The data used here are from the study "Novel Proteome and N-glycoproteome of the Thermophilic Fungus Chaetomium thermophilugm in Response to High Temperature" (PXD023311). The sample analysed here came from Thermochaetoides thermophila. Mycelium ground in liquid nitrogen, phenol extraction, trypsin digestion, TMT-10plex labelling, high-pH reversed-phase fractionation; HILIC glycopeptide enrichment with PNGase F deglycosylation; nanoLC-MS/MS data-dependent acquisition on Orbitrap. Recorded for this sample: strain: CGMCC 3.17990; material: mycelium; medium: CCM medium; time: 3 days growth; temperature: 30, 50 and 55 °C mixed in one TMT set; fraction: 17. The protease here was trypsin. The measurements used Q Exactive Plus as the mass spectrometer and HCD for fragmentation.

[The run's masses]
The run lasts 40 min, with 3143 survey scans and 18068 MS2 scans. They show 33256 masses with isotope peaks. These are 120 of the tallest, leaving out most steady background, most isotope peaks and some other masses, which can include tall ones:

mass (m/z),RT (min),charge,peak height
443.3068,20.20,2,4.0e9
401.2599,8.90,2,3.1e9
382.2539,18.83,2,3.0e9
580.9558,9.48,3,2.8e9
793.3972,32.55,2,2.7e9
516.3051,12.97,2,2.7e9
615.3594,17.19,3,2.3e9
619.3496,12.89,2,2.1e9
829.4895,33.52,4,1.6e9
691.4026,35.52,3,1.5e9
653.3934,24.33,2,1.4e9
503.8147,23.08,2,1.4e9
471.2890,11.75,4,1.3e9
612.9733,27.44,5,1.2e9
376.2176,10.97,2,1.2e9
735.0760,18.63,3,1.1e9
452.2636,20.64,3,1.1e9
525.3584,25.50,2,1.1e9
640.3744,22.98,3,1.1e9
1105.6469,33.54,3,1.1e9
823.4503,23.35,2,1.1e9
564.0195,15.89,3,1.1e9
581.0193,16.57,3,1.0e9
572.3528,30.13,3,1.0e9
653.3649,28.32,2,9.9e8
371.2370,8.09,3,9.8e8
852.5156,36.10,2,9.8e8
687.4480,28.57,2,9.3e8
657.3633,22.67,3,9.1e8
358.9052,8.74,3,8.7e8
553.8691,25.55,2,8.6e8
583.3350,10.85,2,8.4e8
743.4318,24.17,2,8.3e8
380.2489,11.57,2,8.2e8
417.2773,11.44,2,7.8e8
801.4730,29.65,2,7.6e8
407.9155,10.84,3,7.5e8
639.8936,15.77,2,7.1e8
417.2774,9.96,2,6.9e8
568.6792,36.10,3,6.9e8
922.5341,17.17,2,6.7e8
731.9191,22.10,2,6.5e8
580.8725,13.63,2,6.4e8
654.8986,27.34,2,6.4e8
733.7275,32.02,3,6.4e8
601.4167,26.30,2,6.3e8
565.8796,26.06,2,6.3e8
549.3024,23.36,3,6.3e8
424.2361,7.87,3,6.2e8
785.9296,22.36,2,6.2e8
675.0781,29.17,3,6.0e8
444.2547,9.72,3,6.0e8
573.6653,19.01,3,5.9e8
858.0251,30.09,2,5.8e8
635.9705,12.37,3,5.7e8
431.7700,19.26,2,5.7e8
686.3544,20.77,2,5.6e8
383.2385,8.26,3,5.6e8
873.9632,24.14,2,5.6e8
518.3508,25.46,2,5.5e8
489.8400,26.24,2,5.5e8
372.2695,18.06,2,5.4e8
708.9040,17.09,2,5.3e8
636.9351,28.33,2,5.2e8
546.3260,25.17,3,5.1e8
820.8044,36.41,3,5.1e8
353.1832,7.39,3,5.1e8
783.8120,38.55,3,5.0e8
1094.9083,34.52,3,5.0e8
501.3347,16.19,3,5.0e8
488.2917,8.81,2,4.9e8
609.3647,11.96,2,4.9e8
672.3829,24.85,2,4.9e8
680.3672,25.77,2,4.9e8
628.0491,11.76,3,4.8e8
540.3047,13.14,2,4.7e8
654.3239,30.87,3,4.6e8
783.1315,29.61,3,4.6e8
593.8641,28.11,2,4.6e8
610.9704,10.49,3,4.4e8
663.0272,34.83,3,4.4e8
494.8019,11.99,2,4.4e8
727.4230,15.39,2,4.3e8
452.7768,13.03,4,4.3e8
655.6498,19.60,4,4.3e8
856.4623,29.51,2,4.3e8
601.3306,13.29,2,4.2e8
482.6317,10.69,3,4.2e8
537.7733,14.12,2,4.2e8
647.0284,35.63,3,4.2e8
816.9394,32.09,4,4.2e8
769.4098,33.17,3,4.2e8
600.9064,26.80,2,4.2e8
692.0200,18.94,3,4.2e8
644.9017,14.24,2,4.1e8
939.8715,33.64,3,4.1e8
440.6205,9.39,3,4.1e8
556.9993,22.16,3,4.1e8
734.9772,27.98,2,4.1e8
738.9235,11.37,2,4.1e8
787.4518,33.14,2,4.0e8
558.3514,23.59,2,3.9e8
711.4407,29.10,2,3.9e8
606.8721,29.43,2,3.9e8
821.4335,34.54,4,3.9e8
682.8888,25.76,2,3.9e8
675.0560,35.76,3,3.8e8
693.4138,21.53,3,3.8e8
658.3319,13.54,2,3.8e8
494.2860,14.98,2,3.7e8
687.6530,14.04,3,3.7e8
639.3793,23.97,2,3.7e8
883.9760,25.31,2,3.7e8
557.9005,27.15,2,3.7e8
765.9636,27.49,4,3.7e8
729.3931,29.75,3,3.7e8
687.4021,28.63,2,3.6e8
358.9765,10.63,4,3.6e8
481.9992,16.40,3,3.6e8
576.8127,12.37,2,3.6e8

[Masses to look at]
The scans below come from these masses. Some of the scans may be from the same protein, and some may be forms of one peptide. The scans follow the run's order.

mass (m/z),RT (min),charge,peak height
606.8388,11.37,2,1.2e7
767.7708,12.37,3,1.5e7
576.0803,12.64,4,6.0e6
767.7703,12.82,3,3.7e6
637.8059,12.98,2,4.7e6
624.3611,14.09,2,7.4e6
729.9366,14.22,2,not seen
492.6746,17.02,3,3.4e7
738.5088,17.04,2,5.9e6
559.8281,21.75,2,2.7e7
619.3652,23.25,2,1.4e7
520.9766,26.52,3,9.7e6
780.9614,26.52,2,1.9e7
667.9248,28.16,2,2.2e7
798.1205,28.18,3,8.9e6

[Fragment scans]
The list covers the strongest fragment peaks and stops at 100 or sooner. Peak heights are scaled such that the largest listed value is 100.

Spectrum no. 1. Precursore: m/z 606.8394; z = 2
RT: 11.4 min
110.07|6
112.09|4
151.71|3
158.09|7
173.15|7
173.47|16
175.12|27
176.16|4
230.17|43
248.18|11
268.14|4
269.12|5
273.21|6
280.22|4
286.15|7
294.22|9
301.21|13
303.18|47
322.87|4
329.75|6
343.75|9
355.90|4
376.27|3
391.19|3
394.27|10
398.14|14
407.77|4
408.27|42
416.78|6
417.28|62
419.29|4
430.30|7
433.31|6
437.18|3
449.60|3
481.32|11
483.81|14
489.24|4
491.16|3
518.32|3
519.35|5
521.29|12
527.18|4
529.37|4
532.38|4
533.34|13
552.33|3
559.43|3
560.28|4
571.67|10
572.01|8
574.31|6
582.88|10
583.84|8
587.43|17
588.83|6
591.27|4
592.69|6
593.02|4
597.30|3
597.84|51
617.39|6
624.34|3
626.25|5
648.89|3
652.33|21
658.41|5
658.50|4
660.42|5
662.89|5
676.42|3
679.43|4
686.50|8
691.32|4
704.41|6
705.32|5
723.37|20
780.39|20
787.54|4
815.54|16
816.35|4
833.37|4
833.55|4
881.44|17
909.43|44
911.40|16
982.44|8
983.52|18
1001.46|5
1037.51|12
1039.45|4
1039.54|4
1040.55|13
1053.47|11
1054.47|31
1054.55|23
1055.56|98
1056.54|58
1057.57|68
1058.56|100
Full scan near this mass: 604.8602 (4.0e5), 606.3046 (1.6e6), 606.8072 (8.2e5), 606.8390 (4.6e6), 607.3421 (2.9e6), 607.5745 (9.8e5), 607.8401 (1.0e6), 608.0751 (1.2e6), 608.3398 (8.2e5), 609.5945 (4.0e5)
Possible peptides: no confident match

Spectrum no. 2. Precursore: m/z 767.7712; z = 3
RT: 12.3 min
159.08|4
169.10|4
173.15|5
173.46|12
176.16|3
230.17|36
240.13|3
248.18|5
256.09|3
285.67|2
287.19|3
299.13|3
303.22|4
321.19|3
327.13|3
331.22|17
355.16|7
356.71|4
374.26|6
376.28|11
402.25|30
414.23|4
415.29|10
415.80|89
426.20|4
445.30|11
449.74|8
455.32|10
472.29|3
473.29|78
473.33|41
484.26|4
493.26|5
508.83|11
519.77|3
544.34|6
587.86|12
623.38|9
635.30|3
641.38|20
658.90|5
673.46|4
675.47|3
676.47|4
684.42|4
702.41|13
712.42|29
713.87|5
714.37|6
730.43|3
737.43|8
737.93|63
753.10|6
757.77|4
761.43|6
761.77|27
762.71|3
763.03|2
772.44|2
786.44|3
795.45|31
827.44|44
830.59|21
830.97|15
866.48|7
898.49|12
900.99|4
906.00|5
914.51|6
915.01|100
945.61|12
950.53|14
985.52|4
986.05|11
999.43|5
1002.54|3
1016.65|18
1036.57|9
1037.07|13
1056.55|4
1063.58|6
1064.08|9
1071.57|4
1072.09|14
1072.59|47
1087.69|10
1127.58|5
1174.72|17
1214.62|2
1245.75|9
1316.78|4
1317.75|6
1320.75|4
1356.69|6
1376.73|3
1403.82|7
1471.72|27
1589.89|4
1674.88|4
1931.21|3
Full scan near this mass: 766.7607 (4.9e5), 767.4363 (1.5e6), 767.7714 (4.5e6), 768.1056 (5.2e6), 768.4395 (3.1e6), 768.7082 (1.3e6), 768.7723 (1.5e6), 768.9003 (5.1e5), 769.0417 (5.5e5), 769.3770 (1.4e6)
Possible peptides:
1. (+229.16)-TAAPAAN(+0.98)ASAASAADK(+229.16)PK(+229.16) [99%]
Protein: Uncharacterized protein (CTHT_0021640, G0S3L0, Chaetomium thermophilum)
Ions assigned:
y3²⁺	415.80
b3	473.29
y11²⁺	737.93
b7	827.44
y2	473.33
tag ion	230.17
y12²⁺	795.45
b2	402.25
b6	712.42
parent-H2O³⁺	761.77
b15	1471.72
y3	830.59
b5	641.38
y5	1016.65
b1	331.22
y7	1174.72
y13²⁺	830.97
y16²⁺	950.53
y10²⁺	702.41
y7²⁺	587.86
b8	898.49
y4	945.61
a3	445.30
y17²⁺	986.05
y5²⁺	508.83
y1	376.28
y6	1087.69
y2-H2O	455.32
y8	1245.75
y8²⁺	623.38
int(PAAN(+0.98))	355.16
y14²⁺	866.48
y10	1403.82
y6²⁺	544.34
b14	1356.69
a2	374.26
b11	1127.58
y9²⁺	658.90
b9	985.52
int(AS)	159.08
y9	1316.78
a6	684.42
b10	1056.55
y12	1589.89
a1	303.22
int(PAAN(+0.98)A)	426.20
int(AP)	169.10
int(AAP)	240.13
y12-H2O²⁺	786.44
b12	1214.62

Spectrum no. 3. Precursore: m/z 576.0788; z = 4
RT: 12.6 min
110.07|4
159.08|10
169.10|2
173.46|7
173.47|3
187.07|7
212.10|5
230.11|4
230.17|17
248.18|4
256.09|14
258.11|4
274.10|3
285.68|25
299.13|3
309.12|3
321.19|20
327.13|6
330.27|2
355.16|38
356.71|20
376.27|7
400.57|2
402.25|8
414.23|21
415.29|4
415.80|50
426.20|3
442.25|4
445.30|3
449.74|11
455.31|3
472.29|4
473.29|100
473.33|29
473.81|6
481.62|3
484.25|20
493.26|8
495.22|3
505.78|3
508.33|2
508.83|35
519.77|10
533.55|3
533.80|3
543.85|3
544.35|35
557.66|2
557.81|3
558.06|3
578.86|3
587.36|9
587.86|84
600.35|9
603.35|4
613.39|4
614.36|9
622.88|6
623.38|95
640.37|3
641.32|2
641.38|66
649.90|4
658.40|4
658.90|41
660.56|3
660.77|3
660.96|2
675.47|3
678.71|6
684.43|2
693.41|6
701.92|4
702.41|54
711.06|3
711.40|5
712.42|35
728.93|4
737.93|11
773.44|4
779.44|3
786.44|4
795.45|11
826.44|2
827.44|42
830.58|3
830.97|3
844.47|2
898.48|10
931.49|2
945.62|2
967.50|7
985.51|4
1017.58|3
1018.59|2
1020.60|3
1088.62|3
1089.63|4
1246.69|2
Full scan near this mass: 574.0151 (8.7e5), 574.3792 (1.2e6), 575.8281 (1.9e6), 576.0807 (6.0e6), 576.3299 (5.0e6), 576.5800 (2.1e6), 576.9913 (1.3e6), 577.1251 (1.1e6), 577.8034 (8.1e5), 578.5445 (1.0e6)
Same neutral mass as scan 2, at another charge and at about the same time. Recurring here: that scan's y6²⁺, y7²⁺, y8²⁺, y9²⁺, y10²⁺, y11²⁺, y12²⁺ and y13²⁺.
Possible peptides:
1. (+229.16)-TAAPAAN(+0.98)ASAASAADK(+229.16)PK(+229.16) [99%]
Protein: Uncharacterized protein (CTHT_0021640, G0S3L0, Chaetomium thermophilum)
Ions assigned:
b3	473.29
y8²⁺	623.38
y7²⁺	587.86
b5	641.38
y10²⁺	702.41
y3²⁺	415.80
b7	827.44
y9²⁺	658.90
int(PAAN(+0.98))	355.16
y5²⁺	508.83
b6	712.42
y6²⁺	544.35
y2	473.33
tag ion	230.17
int(N(+0.98)AS-H2O)	256.09
y11²⁺	737.93
y12²⁺	795.45
int(AS)	159.08
b8	898.48
b2	402.25
int(AN(+0.98))	187.07
b9-H2O	967.50
y1	376.27
y10-H2O²⁺	693.41
int(ASA-H2O)	212.10
a5	613.39
y9-H2O²⁺	649.90
b9	985.51
int(ASA)	230.11
y12-H2O²⁺	786.44
y11-H2O²⁺	728.93
int(AAN(+0.98))	258.11
y7-H2O²⁺	578.86
y3	830.58
a3	445.30
y13²⁺	830.97
int(PAAN(+0.98)A)	426.20
y2-H2O	455.31
int(N(+0.98)AS)	274.10
y4	945.62
int(AP)	169.10
a6	684.43

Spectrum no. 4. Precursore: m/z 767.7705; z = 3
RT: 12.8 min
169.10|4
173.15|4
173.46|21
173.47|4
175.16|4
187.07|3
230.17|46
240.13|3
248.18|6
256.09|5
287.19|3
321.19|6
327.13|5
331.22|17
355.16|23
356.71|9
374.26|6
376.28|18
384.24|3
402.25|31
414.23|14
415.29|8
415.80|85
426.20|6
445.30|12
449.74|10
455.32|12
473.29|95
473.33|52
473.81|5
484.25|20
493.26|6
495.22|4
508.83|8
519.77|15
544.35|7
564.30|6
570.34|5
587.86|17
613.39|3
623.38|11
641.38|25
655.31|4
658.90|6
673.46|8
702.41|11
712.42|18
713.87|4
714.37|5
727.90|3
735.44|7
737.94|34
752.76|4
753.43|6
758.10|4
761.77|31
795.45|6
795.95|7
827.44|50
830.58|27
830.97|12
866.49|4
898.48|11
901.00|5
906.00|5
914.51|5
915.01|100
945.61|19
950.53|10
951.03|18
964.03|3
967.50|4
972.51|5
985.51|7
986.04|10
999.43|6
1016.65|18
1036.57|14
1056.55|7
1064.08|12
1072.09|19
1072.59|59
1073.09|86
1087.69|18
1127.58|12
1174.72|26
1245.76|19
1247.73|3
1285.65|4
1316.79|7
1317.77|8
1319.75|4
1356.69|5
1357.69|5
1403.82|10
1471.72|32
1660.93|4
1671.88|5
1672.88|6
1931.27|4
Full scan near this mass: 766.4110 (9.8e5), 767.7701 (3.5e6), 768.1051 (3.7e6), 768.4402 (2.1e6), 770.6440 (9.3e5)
The same precursor as scan 2. The peaks in common include that scan's y10, y10²⁺, y11²⁺, y12²⁺, y13²⁺, y14²⁺, y16²⁺ and y17²⁺.
Possible peptides:
1. (+229.16)-TAAPAAN(+0.98)ASAASAADK(+229.16)PK(+229.16) [99%]
Protein: Uncharacterized protein (CTHT_0021640, G0S3L0, Chaetomium thermophilum)
Ions assigned:
b3	473.29
y3²⁺	415.80
y2	473.33
b7	827.44
tag ion	230.17
y11²⁺	737.94
b15	1471.72
parent-H2O³⁺	761.77
b2	402.25
y3	830.58
y7	1174.72
b5	641.38
int(PAAN(+0.98))	355.16
y4	945.61
y8	1245.76
y5	1016.65
b6	712.42
y1	376.28
y6	1087.69
y16²⁺+i	951.03
y7²⁺	587.86
b1	331.22
y13²⁺	830.97
a3	445.30
b11	1127.58
y2-H2O	455.32
b8	898.48
y10²⁺	702.41
y8²⁺	623.38
y17²⁺	986.04
y10	1403.82
y16²⁺	950.53
y5²⁺	508.83
b10	1056.55
y12²⁺+i	795.95
y6²⁺	544.35
y9	1316.79
b9	985.51
int(PAAN(+0.98)A)	426.20
a2	374.26
y12²⁺	795.45
y9²⁺	658.90
b14+i	1357.69
b14	1356.69
b4	570.34
b9-H2O	967.50
b13	1285.65
y13	1660.93
y14²⁺	866.49
int(AP)	169.10
int(AAP)	240.13
b2-H2O	384.24
int(AN(+0.98))	187.07
a5	613.39

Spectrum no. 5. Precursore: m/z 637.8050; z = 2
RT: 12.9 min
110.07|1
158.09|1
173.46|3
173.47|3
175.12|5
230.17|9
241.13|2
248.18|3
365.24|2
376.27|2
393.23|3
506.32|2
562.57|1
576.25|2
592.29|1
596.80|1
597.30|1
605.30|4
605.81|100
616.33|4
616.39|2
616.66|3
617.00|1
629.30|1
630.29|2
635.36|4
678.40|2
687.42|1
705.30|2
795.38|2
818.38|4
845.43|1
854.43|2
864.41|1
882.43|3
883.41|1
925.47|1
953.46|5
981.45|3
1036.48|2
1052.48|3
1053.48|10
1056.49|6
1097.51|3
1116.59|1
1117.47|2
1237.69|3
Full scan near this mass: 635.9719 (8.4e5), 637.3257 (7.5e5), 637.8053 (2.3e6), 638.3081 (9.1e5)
Possible peptides:
1. (+229.16)-YLEC(+57.02)SAM(+15.99)R [90%]
Protein: GTP-binding protein RHO3 (CTHT_0001180, G0RZ01, Chaetomium thermophilum)
Ions assigned:
parent-CH4SO²⁺	605.81
tag ion	230.17
y1	175.12
b6	953.46
b3	635.36
y7-CH4SO	818.38
b5	882.43
b1	393.23
b2	506.32
y5-CH4SO	576.25
a1	365.24
y6-CH4SO	705.30
a5	854.43
b4	795.38
y1-NH3	158.09
b5-H2O	864.41

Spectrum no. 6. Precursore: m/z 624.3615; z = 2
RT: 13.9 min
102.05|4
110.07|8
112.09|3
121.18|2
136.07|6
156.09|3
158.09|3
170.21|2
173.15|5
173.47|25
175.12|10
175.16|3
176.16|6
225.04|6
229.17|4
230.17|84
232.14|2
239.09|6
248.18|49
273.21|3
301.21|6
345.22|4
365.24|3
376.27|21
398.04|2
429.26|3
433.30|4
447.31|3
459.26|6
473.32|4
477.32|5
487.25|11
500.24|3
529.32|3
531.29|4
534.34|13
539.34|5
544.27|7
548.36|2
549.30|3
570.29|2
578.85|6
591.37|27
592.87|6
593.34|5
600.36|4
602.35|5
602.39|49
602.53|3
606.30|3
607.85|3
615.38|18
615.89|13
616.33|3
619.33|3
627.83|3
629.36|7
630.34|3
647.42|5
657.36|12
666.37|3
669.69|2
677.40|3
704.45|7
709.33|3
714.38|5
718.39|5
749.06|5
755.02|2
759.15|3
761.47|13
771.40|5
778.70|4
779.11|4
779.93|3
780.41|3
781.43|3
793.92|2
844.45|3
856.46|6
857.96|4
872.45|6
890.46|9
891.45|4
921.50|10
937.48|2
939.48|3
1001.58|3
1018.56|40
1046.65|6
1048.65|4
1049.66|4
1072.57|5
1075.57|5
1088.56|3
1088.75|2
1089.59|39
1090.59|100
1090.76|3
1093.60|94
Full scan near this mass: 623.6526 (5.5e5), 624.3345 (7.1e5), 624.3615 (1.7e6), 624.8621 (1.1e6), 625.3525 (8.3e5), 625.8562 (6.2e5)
Possible peptides:
1. (+229.16)-PC(+57.02)GLGGTK(+229.16) [99%]
Protein: GTP-binding protein RHO3 (CTHT_0001180, G0RZ01, Chaetomium thermophilum)
Ions assigned:
tag ion	230.17
y4	591.37
y1	376.27
y6	761.47
y3	534.34
b4	657.36
b2	487.25
y7	921.50
a4	629.36
y5	704.45
b3	544.27
b7	872.45
a2	459.26
b6	771.40
b5	714.38
y2	477.32

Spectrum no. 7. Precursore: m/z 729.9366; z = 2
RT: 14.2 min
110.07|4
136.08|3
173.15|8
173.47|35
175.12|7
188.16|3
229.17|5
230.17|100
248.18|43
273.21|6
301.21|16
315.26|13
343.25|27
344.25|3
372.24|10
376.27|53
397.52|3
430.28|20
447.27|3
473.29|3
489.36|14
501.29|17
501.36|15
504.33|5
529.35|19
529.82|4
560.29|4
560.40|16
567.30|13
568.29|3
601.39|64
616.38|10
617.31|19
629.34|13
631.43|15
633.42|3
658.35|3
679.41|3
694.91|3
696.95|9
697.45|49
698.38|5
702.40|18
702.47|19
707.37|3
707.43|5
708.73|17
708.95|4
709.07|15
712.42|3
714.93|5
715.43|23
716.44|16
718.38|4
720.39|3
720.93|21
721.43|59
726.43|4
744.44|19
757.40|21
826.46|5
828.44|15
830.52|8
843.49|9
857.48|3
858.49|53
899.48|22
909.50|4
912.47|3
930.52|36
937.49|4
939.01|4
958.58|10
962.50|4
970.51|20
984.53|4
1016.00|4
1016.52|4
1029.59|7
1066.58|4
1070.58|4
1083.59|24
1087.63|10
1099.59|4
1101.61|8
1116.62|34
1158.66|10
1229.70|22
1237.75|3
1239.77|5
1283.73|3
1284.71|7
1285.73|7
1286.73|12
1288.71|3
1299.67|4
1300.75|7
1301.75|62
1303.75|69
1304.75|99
Possible peptides:
1. (+229.16)-AAEQQAAALK(+229.16) [99%]
Protein: Uncharacterized protein (CTHT_0025640, G0S612, Chaetomium thermophilum)
Ions assigned:
tag ion	230.17
parent-NH3²⁺	721.43
y1	376.27
b9	1083.59
b7	899.48
parent-H2O²⁺	720.93
b5	757.40
b8	970.51
y5	702.47
b3	501.29
b1	301.21
y3	560.40
b6	828.44
y4	631.43
y2	489.36
b4	629.34
y7	958.58
y8	1087.63
y9	1158.66
b2	372.24
y6	830.52
a1	273.21
b9-NH3	1066.58
a2	344.25
a3	473.29

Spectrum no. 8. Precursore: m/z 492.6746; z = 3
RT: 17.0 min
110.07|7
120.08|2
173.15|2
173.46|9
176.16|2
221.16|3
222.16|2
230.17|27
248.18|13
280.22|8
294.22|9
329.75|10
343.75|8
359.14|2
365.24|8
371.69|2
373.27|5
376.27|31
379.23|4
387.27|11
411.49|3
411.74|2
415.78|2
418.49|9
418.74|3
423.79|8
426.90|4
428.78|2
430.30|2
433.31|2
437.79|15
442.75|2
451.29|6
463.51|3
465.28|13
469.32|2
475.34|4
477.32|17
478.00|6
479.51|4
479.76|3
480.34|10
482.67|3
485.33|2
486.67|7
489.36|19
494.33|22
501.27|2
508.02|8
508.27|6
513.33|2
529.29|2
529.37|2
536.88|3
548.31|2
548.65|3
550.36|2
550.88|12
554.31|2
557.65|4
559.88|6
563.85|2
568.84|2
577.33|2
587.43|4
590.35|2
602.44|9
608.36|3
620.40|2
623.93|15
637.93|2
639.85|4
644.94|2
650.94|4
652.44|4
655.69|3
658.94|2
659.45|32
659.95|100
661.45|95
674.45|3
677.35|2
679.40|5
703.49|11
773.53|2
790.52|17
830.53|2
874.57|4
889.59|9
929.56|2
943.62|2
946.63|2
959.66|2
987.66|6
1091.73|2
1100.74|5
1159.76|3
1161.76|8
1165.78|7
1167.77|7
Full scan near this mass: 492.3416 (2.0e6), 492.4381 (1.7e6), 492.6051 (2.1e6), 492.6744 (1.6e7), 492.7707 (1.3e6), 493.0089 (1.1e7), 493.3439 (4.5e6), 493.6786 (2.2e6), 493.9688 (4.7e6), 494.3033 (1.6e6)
Possible peptides:
1. (+229.16)-K(+229.16)VSTLIK(+229.16) [99%]
Protein: Uncharacterized protein (CTHT_0021640, G0S3L0, Chaetomium thermophilum)
Ions assigned:
y1	376.27
tag ion	230.17
b5²⁺	494.33
y2	489.36
y5	790.52
b4²⁺	437.79
b6²⁺	550.88
b3²⁺	387.27
y4	703.49
y6	889.59
b1²⁺	294.22
y3	602.44
b2²⁺	343.75
parent-H2O³⁺	486.67
b5	987.66
b6	1100.74
b1	587.43
b4	874.57
b5-H2O²⁺	485.33
a5	959.66
b4-H2O²⁺	428.78
b3	773.53

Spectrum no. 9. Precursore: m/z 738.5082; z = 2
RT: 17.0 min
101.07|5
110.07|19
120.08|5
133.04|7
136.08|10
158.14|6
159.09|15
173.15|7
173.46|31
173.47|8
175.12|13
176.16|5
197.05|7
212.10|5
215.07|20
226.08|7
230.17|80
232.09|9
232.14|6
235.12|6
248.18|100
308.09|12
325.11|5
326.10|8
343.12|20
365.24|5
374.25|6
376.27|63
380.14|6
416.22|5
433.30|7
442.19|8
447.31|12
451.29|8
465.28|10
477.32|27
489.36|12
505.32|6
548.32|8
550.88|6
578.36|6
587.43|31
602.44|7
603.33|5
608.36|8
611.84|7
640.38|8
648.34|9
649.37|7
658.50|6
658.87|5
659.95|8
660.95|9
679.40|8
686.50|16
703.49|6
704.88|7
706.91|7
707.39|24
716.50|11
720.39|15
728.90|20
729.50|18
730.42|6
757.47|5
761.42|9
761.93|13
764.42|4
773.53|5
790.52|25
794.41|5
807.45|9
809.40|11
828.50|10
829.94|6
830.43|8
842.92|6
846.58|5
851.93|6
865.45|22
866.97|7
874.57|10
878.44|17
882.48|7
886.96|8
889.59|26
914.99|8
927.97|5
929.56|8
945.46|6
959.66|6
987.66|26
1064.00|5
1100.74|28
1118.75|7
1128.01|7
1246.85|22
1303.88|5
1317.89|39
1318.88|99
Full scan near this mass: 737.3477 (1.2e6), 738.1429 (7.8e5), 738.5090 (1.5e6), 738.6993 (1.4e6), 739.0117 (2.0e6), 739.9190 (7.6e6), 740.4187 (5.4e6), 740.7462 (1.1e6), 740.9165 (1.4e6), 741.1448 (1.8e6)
Same neutral mass as scan 8, in a different charge state and at about the same time. Recurring here: scan 8's b6, b6²⁺, y1, y2, y3, y4, y5 and y6.
Possible peptides:
1. (+229.16)-K(+229.16)VSTLIK(+229.16) [99%]
Protein: Uncharacterized protein (CTHT_0021640, G0S3L0, Chaetomium thermophilum)
Ions assigned:
tag ion	230.17
y1	376.27
b1	587.43
b6	1100.74
y6	889.59
b5	987.66
y5	790.52
parent-H2O²⁺	729.50
b2	686.50
y2	489.36
b4	874.57
y3	602.44
b6²⁺	550.88
a2	658.50
a5	959.66
y4	703.49
a4	846.58
b3	773.53

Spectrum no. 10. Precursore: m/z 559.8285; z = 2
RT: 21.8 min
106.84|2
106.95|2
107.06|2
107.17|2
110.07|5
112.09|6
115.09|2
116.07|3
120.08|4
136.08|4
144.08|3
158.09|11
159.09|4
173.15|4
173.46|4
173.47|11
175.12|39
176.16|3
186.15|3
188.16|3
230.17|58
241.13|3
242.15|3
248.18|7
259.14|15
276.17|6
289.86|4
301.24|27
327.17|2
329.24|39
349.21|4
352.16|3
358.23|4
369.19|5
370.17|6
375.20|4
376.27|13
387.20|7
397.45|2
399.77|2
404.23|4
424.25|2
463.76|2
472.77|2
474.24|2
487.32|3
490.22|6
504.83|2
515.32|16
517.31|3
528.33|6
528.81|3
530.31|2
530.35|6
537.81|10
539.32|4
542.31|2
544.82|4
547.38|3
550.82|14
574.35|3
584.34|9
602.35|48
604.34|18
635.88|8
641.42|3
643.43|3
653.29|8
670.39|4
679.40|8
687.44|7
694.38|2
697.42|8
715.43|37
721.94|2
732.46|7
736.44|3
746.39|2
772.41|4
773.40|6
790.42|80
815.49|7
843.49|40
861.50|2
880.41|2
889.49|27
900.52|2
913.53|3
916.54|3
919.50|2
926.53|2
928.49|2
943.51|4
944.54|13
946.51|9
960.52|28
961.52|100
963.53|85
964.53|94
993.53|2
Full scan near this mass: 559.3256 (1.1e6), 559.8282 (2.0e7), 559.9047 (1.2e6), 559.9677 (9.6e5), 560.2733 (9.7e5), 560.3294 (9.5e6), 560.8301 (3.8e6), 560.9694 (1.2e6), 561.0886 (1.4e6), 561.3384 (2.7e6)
Possible peptides:
1. (+229.16)-VWSLQTR [99%]
Protein: Coatomer subunit alpha (CTHT_0049000, G0SB59, Chaetomium thermophilum)
Ions assigned:
y6	790.42
tag ion	230.17
b3	602.35
b5	843.49
b1	329.24
y1	175.12
b4	715.43
a1	301.24
y5	604.34
b2	515.32
y2-NH3	259.14
parent-H2O²⁺	550.82
b6	944.54
y1-NH3	158.09
b3-H2O	584.34
b4-H2O	697.42
a4	687.44
a5	815.49
y3-NH3	387.20
y2	276.17
immonium R-NH3	112.09
y6-NH3	773.40
immonium W	159.09
y6-H2O	772.41
y3	404.23
a6	916.54
a3	574.35
int(LQ)	242.15
y4	517.31
a2	487.32
b6-H2O	926.53

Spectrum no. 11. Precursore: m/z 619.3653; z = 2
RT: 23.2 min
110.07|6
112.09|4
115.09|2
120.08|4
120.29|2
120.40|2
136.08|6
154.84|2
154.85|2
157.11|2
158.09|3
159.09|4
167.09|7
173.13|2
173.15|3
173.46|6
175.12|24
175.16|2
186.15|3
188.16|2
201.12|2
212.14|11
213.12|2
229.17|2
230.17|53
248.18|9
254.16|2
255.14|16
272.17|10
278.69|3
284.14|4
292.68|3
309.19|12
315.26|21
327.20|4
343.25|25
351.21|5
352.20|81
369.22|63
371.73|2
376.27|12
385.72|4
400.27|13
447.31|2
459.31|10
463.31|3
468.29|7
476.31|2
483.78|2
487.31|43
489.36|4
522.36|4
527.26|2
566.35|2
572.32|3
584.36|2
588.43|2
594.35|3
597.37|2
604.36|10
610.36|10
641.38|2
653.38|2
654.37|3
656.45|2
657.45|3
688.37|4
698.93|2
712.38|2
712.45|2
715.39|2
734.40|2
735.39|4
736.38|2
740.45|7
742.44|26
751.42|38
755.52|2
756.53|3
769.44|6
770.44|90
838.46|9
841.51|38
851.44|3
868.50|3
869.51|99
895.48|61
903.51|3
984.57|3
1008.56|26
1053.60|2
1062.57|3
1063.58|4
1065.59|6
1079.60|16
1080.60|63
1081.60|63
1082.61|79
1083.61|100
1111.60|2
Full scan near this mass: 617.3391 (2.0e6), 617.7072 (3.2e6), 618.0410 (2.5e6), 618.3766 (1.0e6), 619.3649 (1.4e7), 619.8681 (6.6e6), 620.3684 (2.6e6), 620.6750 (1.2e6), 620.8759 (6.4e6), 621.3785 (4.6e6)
Possible peptides:
1. (+229.16)-LGSPWVPPR [99%]
Protein: Coatomer subunit alpha (CTHT_0049000, G0SB59, Chaetomium thermophilum)
Ions assigned:
b6	869.51
b5	770.44
y3-NH3	352.20
y3	369.22
y8	895.48
tag ion	230.17
b3	487.31
y6	751.42
a6	841.51
a5	742.44
b1	343.25
y1	175.12
a1	315.26
y2-NH3	255.14
b2	400.27
parent-H2O²⁺	610.36
a3	459.31
y2	272.17
y7	838.46
y4	468.29
y3-H2O	351.21
immonium R-NH3	112.09
int(PW)	284.14
immonium W	159.09
y5	654.37
y1-NH3	158.09
b4	584.36
y1-H2O	157.11
b4-H2O	566.35
y6-NH3	734.40
y2-H2O	254.16

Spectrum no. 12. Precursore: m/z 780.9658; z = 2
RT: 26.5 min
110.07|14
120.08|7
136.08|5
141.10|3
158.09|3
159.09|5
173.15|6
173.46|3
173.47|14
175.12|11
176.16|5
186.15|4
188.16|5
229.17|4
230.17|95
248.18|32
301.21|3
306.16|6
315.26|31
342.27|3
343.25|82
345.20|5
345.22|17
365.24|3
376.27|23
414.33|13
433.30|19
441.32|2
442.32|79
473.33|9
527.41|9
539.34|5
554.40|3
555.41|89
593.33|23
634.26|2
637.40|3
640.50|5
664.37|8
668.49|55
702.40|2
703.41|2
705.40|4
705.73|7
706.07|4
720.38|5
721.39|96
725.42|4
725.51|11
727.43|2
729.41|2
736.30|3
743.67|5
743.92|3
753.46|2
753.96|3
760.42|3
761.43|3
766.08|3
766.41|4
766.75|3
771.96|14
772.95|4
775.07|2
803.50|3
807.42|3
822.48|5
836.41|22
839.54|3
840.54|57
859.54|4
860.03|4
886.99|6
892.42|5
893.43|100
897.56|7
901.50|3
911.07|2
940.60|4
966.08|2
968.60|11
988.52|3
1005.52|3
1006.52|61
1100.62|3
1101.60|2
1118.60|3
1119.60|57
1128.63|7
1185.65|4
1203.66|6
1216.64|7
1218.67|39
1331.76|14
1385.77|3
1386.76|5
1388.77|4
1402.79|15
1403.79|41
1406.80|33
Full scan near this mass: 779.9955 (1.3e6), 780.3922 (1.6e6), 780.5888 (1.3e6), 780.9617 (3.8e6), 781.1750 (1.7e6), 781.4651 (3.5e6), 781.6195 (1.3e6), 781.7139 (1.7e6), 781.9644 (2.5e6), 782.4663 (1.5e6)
Possible peptides:
1. (+229.16)-LVLLGDGAC(+57.02)GK(+229.16) [80%]
2. (+229.16)-LVIIGDGAC(+57.02)GK(+229.16) [10%]
Protein: GTP-binding protein RHO3 (CTHT_0001180, G0RZ01, Chaetomium thermophilum)
Ions assigned (top candidate):
y7	893.43
y5	721.39
tag ion	230.17
b3	555.41
b1	343.25
b2	442.32
y8	1006.52
b6	840.54
y9	1119.60
b4	668.49
y10	1218.67
a1	315.26
y1	376.27
y3	593.33
y6	836.41
y2	433.30
parent-H2O²⁺	771.96
a2	414.33
b5	725.51
b8	968.60
a3	527.41
y4	664.37
b7	897.56
b9	1128.63
a4	640.50
b10	1185.65
a8	940.60

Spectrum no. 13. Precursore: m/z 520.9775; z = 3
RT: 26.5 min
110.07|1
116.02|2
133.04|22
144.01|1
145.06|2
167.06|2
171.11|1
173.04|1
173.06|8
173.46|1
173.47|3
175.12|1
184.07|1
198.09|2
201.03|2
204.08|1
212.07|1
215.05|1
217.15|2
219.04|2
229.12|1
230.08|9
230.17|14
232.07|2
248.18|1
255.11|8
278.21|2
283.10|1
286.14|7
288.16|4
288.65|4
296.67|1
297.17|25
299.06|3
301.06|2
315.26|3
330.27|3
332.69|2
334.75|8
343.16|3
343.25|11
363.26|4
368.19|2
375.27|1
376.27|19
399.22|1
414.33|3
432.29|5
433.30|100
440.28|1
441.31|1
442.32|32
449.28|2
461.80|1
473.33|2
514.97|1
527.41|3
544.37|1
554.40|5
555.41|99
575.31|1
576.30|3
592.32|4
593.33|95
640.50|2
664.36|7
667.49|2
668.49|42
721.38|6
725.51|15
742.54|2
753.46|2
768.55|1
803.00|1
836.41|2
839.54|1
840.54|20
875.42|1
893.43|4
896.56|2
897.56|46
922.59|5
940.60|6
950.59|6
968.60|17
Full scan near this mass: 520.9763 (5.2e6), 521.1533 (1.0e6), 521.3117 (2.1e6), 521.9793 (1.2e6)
Possible peptides:
1. (+229.16)-LVLLGDGAC(+57.02)GK(+229.16) [85%]
2. (+229.16)-LVIIGDGAC(+57.02)GK(+229.16) [10%]
Protein: GTP-binding protein RHO3 (CTHT_0001180, G0RZ01, Chaetomium thermophilum)
Ions assigned (top candidate):
y2	433.30
b3	555.41
y3	593.33
b7	897.56
b4	668.49
b2	442.32
y3²⁺	297.17
immonium C(cam)	133.04
b6	840.54
y1	376.27
b8	968.60
b5	725.51
tag ion	230.17
b1	343.25
int(GDG)	230.08
int(GD)	173.06
y4	664.36
int(LGD)	286.14
a8	940.60
b8-H2O	950.59
y5	721.38
y7	893.43
y3-NH3²⁺	288.65
a1	315.26
int(LGDG)	343.16
y3-NH3	576.30
a2	414.33
a3	527.41
a4	640.50
int(AC(+57.02))	232.07
y2²⁺	217.15
y4²⁺	332.69
int(GD-CO)	145.06
y6	836.41
parent-H2O³⁺	514.97
int(LLGD)	399.22
int(AC(+57.02)-CO)	204.08
y7-H2O	875.42
int(LG)	171.11
y3-H2O	575.31

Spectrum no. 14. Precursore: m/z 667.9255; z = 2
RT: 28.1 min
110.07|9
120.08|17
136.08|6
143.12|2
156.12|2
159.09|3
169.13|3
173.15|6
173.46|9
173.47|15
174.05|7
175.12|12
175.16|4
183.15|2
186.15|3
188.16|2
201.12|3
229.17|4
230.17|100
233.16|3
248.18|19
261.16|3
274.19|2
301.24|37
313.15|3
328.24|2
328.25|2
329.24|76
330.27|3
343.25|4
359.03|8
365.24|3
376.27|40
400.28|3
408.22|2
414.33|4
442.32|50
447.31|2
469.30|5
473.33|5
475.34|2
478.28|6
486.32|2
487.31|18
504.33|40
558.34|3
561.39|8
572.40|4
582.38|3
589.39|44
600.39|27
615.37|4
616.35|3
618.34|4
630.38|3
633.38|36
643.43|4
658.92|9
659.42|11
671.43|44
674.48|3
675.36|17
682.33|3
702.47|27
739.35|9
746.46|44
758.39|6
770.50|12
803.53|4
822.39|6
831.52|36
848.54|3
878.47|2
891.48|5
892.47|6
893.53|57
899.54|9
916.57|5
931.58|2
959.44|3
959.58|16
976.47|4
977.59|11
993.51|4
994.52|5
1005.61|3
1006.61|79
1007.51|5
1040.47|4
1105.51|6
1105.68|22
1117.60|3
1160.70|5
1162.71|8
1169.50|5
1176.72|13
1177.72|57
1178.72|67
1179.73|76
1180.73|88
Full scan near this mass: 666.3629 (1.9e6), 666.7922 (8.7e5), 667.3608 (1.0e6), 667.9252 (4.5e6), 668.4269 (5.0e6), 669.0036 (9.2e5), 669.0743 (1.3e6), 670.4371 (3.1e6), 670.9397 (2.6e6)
Possible peptides:
1. (+229.16)-VLFLEQK(+229.16) [99%]
Protein: Large ribosomal subunit protein bL33m (CTHT_0044030, G0S8Z9, Chaetomium thermophilum)
Ions assigned:
tag ion	230.17
y6	1006.61
b1	329.24
y5	893.53
b2	442.32
b3	589.39
y4	746.46
y1	376.27
y2	504.33
a1	301.24
y3	633.38
b5	831.52
b4	702.47
y2-NH3	487.31
immonium F	120.08
b6	959.58
parent-NH3²⁺	659.42
parent-H2O²⁺	658.92
a3	561.39
a2	414.33
y3-H2O	615.37
a5	803.53
y3-NH3	616.35
int(LF-CO)	233.16
a4	674.48
int(LF)	261.16
a6	931.58

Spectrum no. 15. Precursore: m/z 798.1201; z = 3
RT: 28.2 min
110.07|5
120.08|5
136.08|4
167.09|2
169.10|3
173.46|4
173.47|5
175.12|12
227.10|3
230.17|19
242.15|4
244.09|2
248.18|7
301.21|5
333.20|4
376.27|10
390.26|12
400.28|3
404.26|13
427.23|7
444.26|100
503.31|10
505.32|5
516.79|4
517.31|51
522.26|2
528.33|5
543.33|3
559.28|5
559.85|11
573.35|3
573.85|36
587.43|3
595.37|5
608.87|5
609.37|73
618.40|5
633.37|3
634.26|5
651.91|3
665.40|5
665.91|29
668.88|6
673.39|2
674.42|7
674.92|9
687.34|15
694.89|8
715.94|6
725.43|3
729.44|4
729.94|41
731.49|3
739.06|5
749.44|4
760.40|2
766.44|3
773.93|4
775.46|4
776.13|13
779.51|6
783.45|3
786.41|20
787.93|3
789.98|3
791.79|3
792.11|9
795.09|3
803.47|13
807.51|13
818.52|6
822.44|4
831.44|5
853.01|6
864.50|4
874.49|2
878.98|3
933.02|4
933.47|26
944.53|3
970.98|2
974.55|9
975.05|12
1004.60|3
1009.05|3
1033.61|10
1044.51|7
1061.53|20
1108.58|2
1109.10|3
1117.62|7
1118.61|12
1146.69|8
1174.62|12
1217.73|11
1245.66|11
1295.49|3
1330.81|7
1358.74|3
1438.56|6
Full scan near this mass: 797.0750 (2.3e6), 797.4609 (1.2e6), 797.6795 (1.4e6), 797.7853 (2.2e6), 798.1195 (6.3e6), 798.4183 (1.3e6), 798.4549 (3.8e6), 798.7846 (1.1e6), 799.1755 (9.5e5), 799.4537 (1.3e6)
Possible peptides:
1. (+229.16)-K(+229.16)GYPEIALQFVQDPATR as its M+1 isotope [99%]
Protein: Coatomer subunit alpha (CTHT_0049000, G0SB59, Chaetomium thermophilum)
Ions assigned:
y4	444.26
b7²⁺	609.37
b5²⁺	517.31
b9²⁺	729.94
b6²⁺	573.85
b8²⁺	665.91
y8	933.47
y9	1061.53
y7	786.41
tag ion	230.17
y6	687.34
b3²⁺	404.26
b10²⁺	803.47
b3	807.51
y1	175.12
y10	1174.62
b13²⁺+i	975.05
y11	1245.66
b7	1217.73
b5	1033.61
parent-NH3³⁺	792.11
b13²⁺	974.55
b6	1146.69
y9-NH3	1044.51
b8	1330.81
y4-NH3	427.23
a3	779.51
b11²⁺	853.01
immonium F	120.08
y5	559.28
int(LQ)	242.15
immonium Y	136.08
parent-H2O³⁺	791.79
b1	587.43
int(PA)	169.10
int(PE)	227.10
y12	1358.74
int(QD)	244.09
y9-H2O²⁺	522.26

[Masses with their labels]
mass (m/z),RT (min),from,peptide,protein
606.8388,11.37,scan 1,unlabelled,-
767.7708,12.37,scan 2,(+229.16)-TAAPAAN(+0.98)ASAASAADK(+229.16)PK(+229.16),Uncharacterized protein (G0S3L0)
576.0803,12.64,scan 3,(+229.16)-TAAPAAN(+0.98)ASAASAADK(+229.16)PK(+229.16),Uncharacterized protein (G0S3L0)
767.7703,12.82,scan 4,(+229.16)-TAAPAAN(+0.98)ASAASAADK(+229.16)PK(+229.16),Uncharacterized protein (G0S3L0)
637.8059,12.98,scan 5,(+229.16)-YLEC(+57.02)SAM(+15.99)R,GTP-binding protein RHO3 (G0RZ01)
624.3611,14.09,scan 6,(+229.16)-PC(+57.02)GLGGTK(+229.16),GTP-binding protein RHO3 (G0RZ01)
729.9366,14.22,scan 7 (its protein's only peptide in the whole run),(+229.16)-AAEQQAAALK(+229.16),Uncharacterized protein (G0S612) (rests on one peptide)
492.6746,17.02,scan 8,(+229.16)-K(+229.16)VSTLIK(+229.16),Uncharacterized protein (G0S3L0)
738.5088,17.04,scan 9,(+229.16)-K(+229.16)VSTLIK(+229.16),Uncharacterized protein (G0S3L0)
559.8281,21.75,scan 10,(+229.16)-VWSLQTR,Coatomer subunit alpha (G0SB59)
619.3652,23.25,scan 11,(+229.16)-LGSPWVPPR,Coatomer subunit alpha (G0SB59)
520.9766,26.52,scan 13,(+229.16)-LVLLGDGAC(+57.02)GK(+229.16),GTP-binding protein RHO3 (G0RZ01)
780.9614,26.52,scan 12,(+229.16)-LVLLGDGAC(+57.02)GK(+229.16) (I or L uncertain),GTP-binding protein RHO3 (G0RZ01)
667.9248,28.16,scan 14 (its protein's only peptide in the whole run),(+229.16)-VLFLEQK(+229.16),Large ribosomal subunit protein bL33m (G0S8Z9) (rests on one peptide)
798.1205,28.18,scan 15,(+229.16)-K(+229.16)GYPEIALQFVQDPATR as its M+1 isotope,Coatomer subunit alpha (G0SB59)

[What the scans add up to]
- Scans 2, 3, 4, 8 and 9: 2 peptides of Uncharacterized protein (CTHT_0021640, G0S3L0, Chaetomium thermophilum). These scans cover residues 47-64 and 99-105 of its 168 residues.
- Scans 5, 6, 12 and 13: 3 peptides of GTP-binding protein RHO3 (CTHT_0001180, G0RZ01, Chaetomium thermophilum). These scans cover residues 2-9, 15-25 and 183-190 of its 220 residues.
- Scans 10, 11 and 15: 3 peptides of Coatomer subunit alpha (CTHT_0049000, G0SB59, Chaetomium thermophilum). These scans cover residues 83-89, 367-375 and 639-655 of its 1212 residues.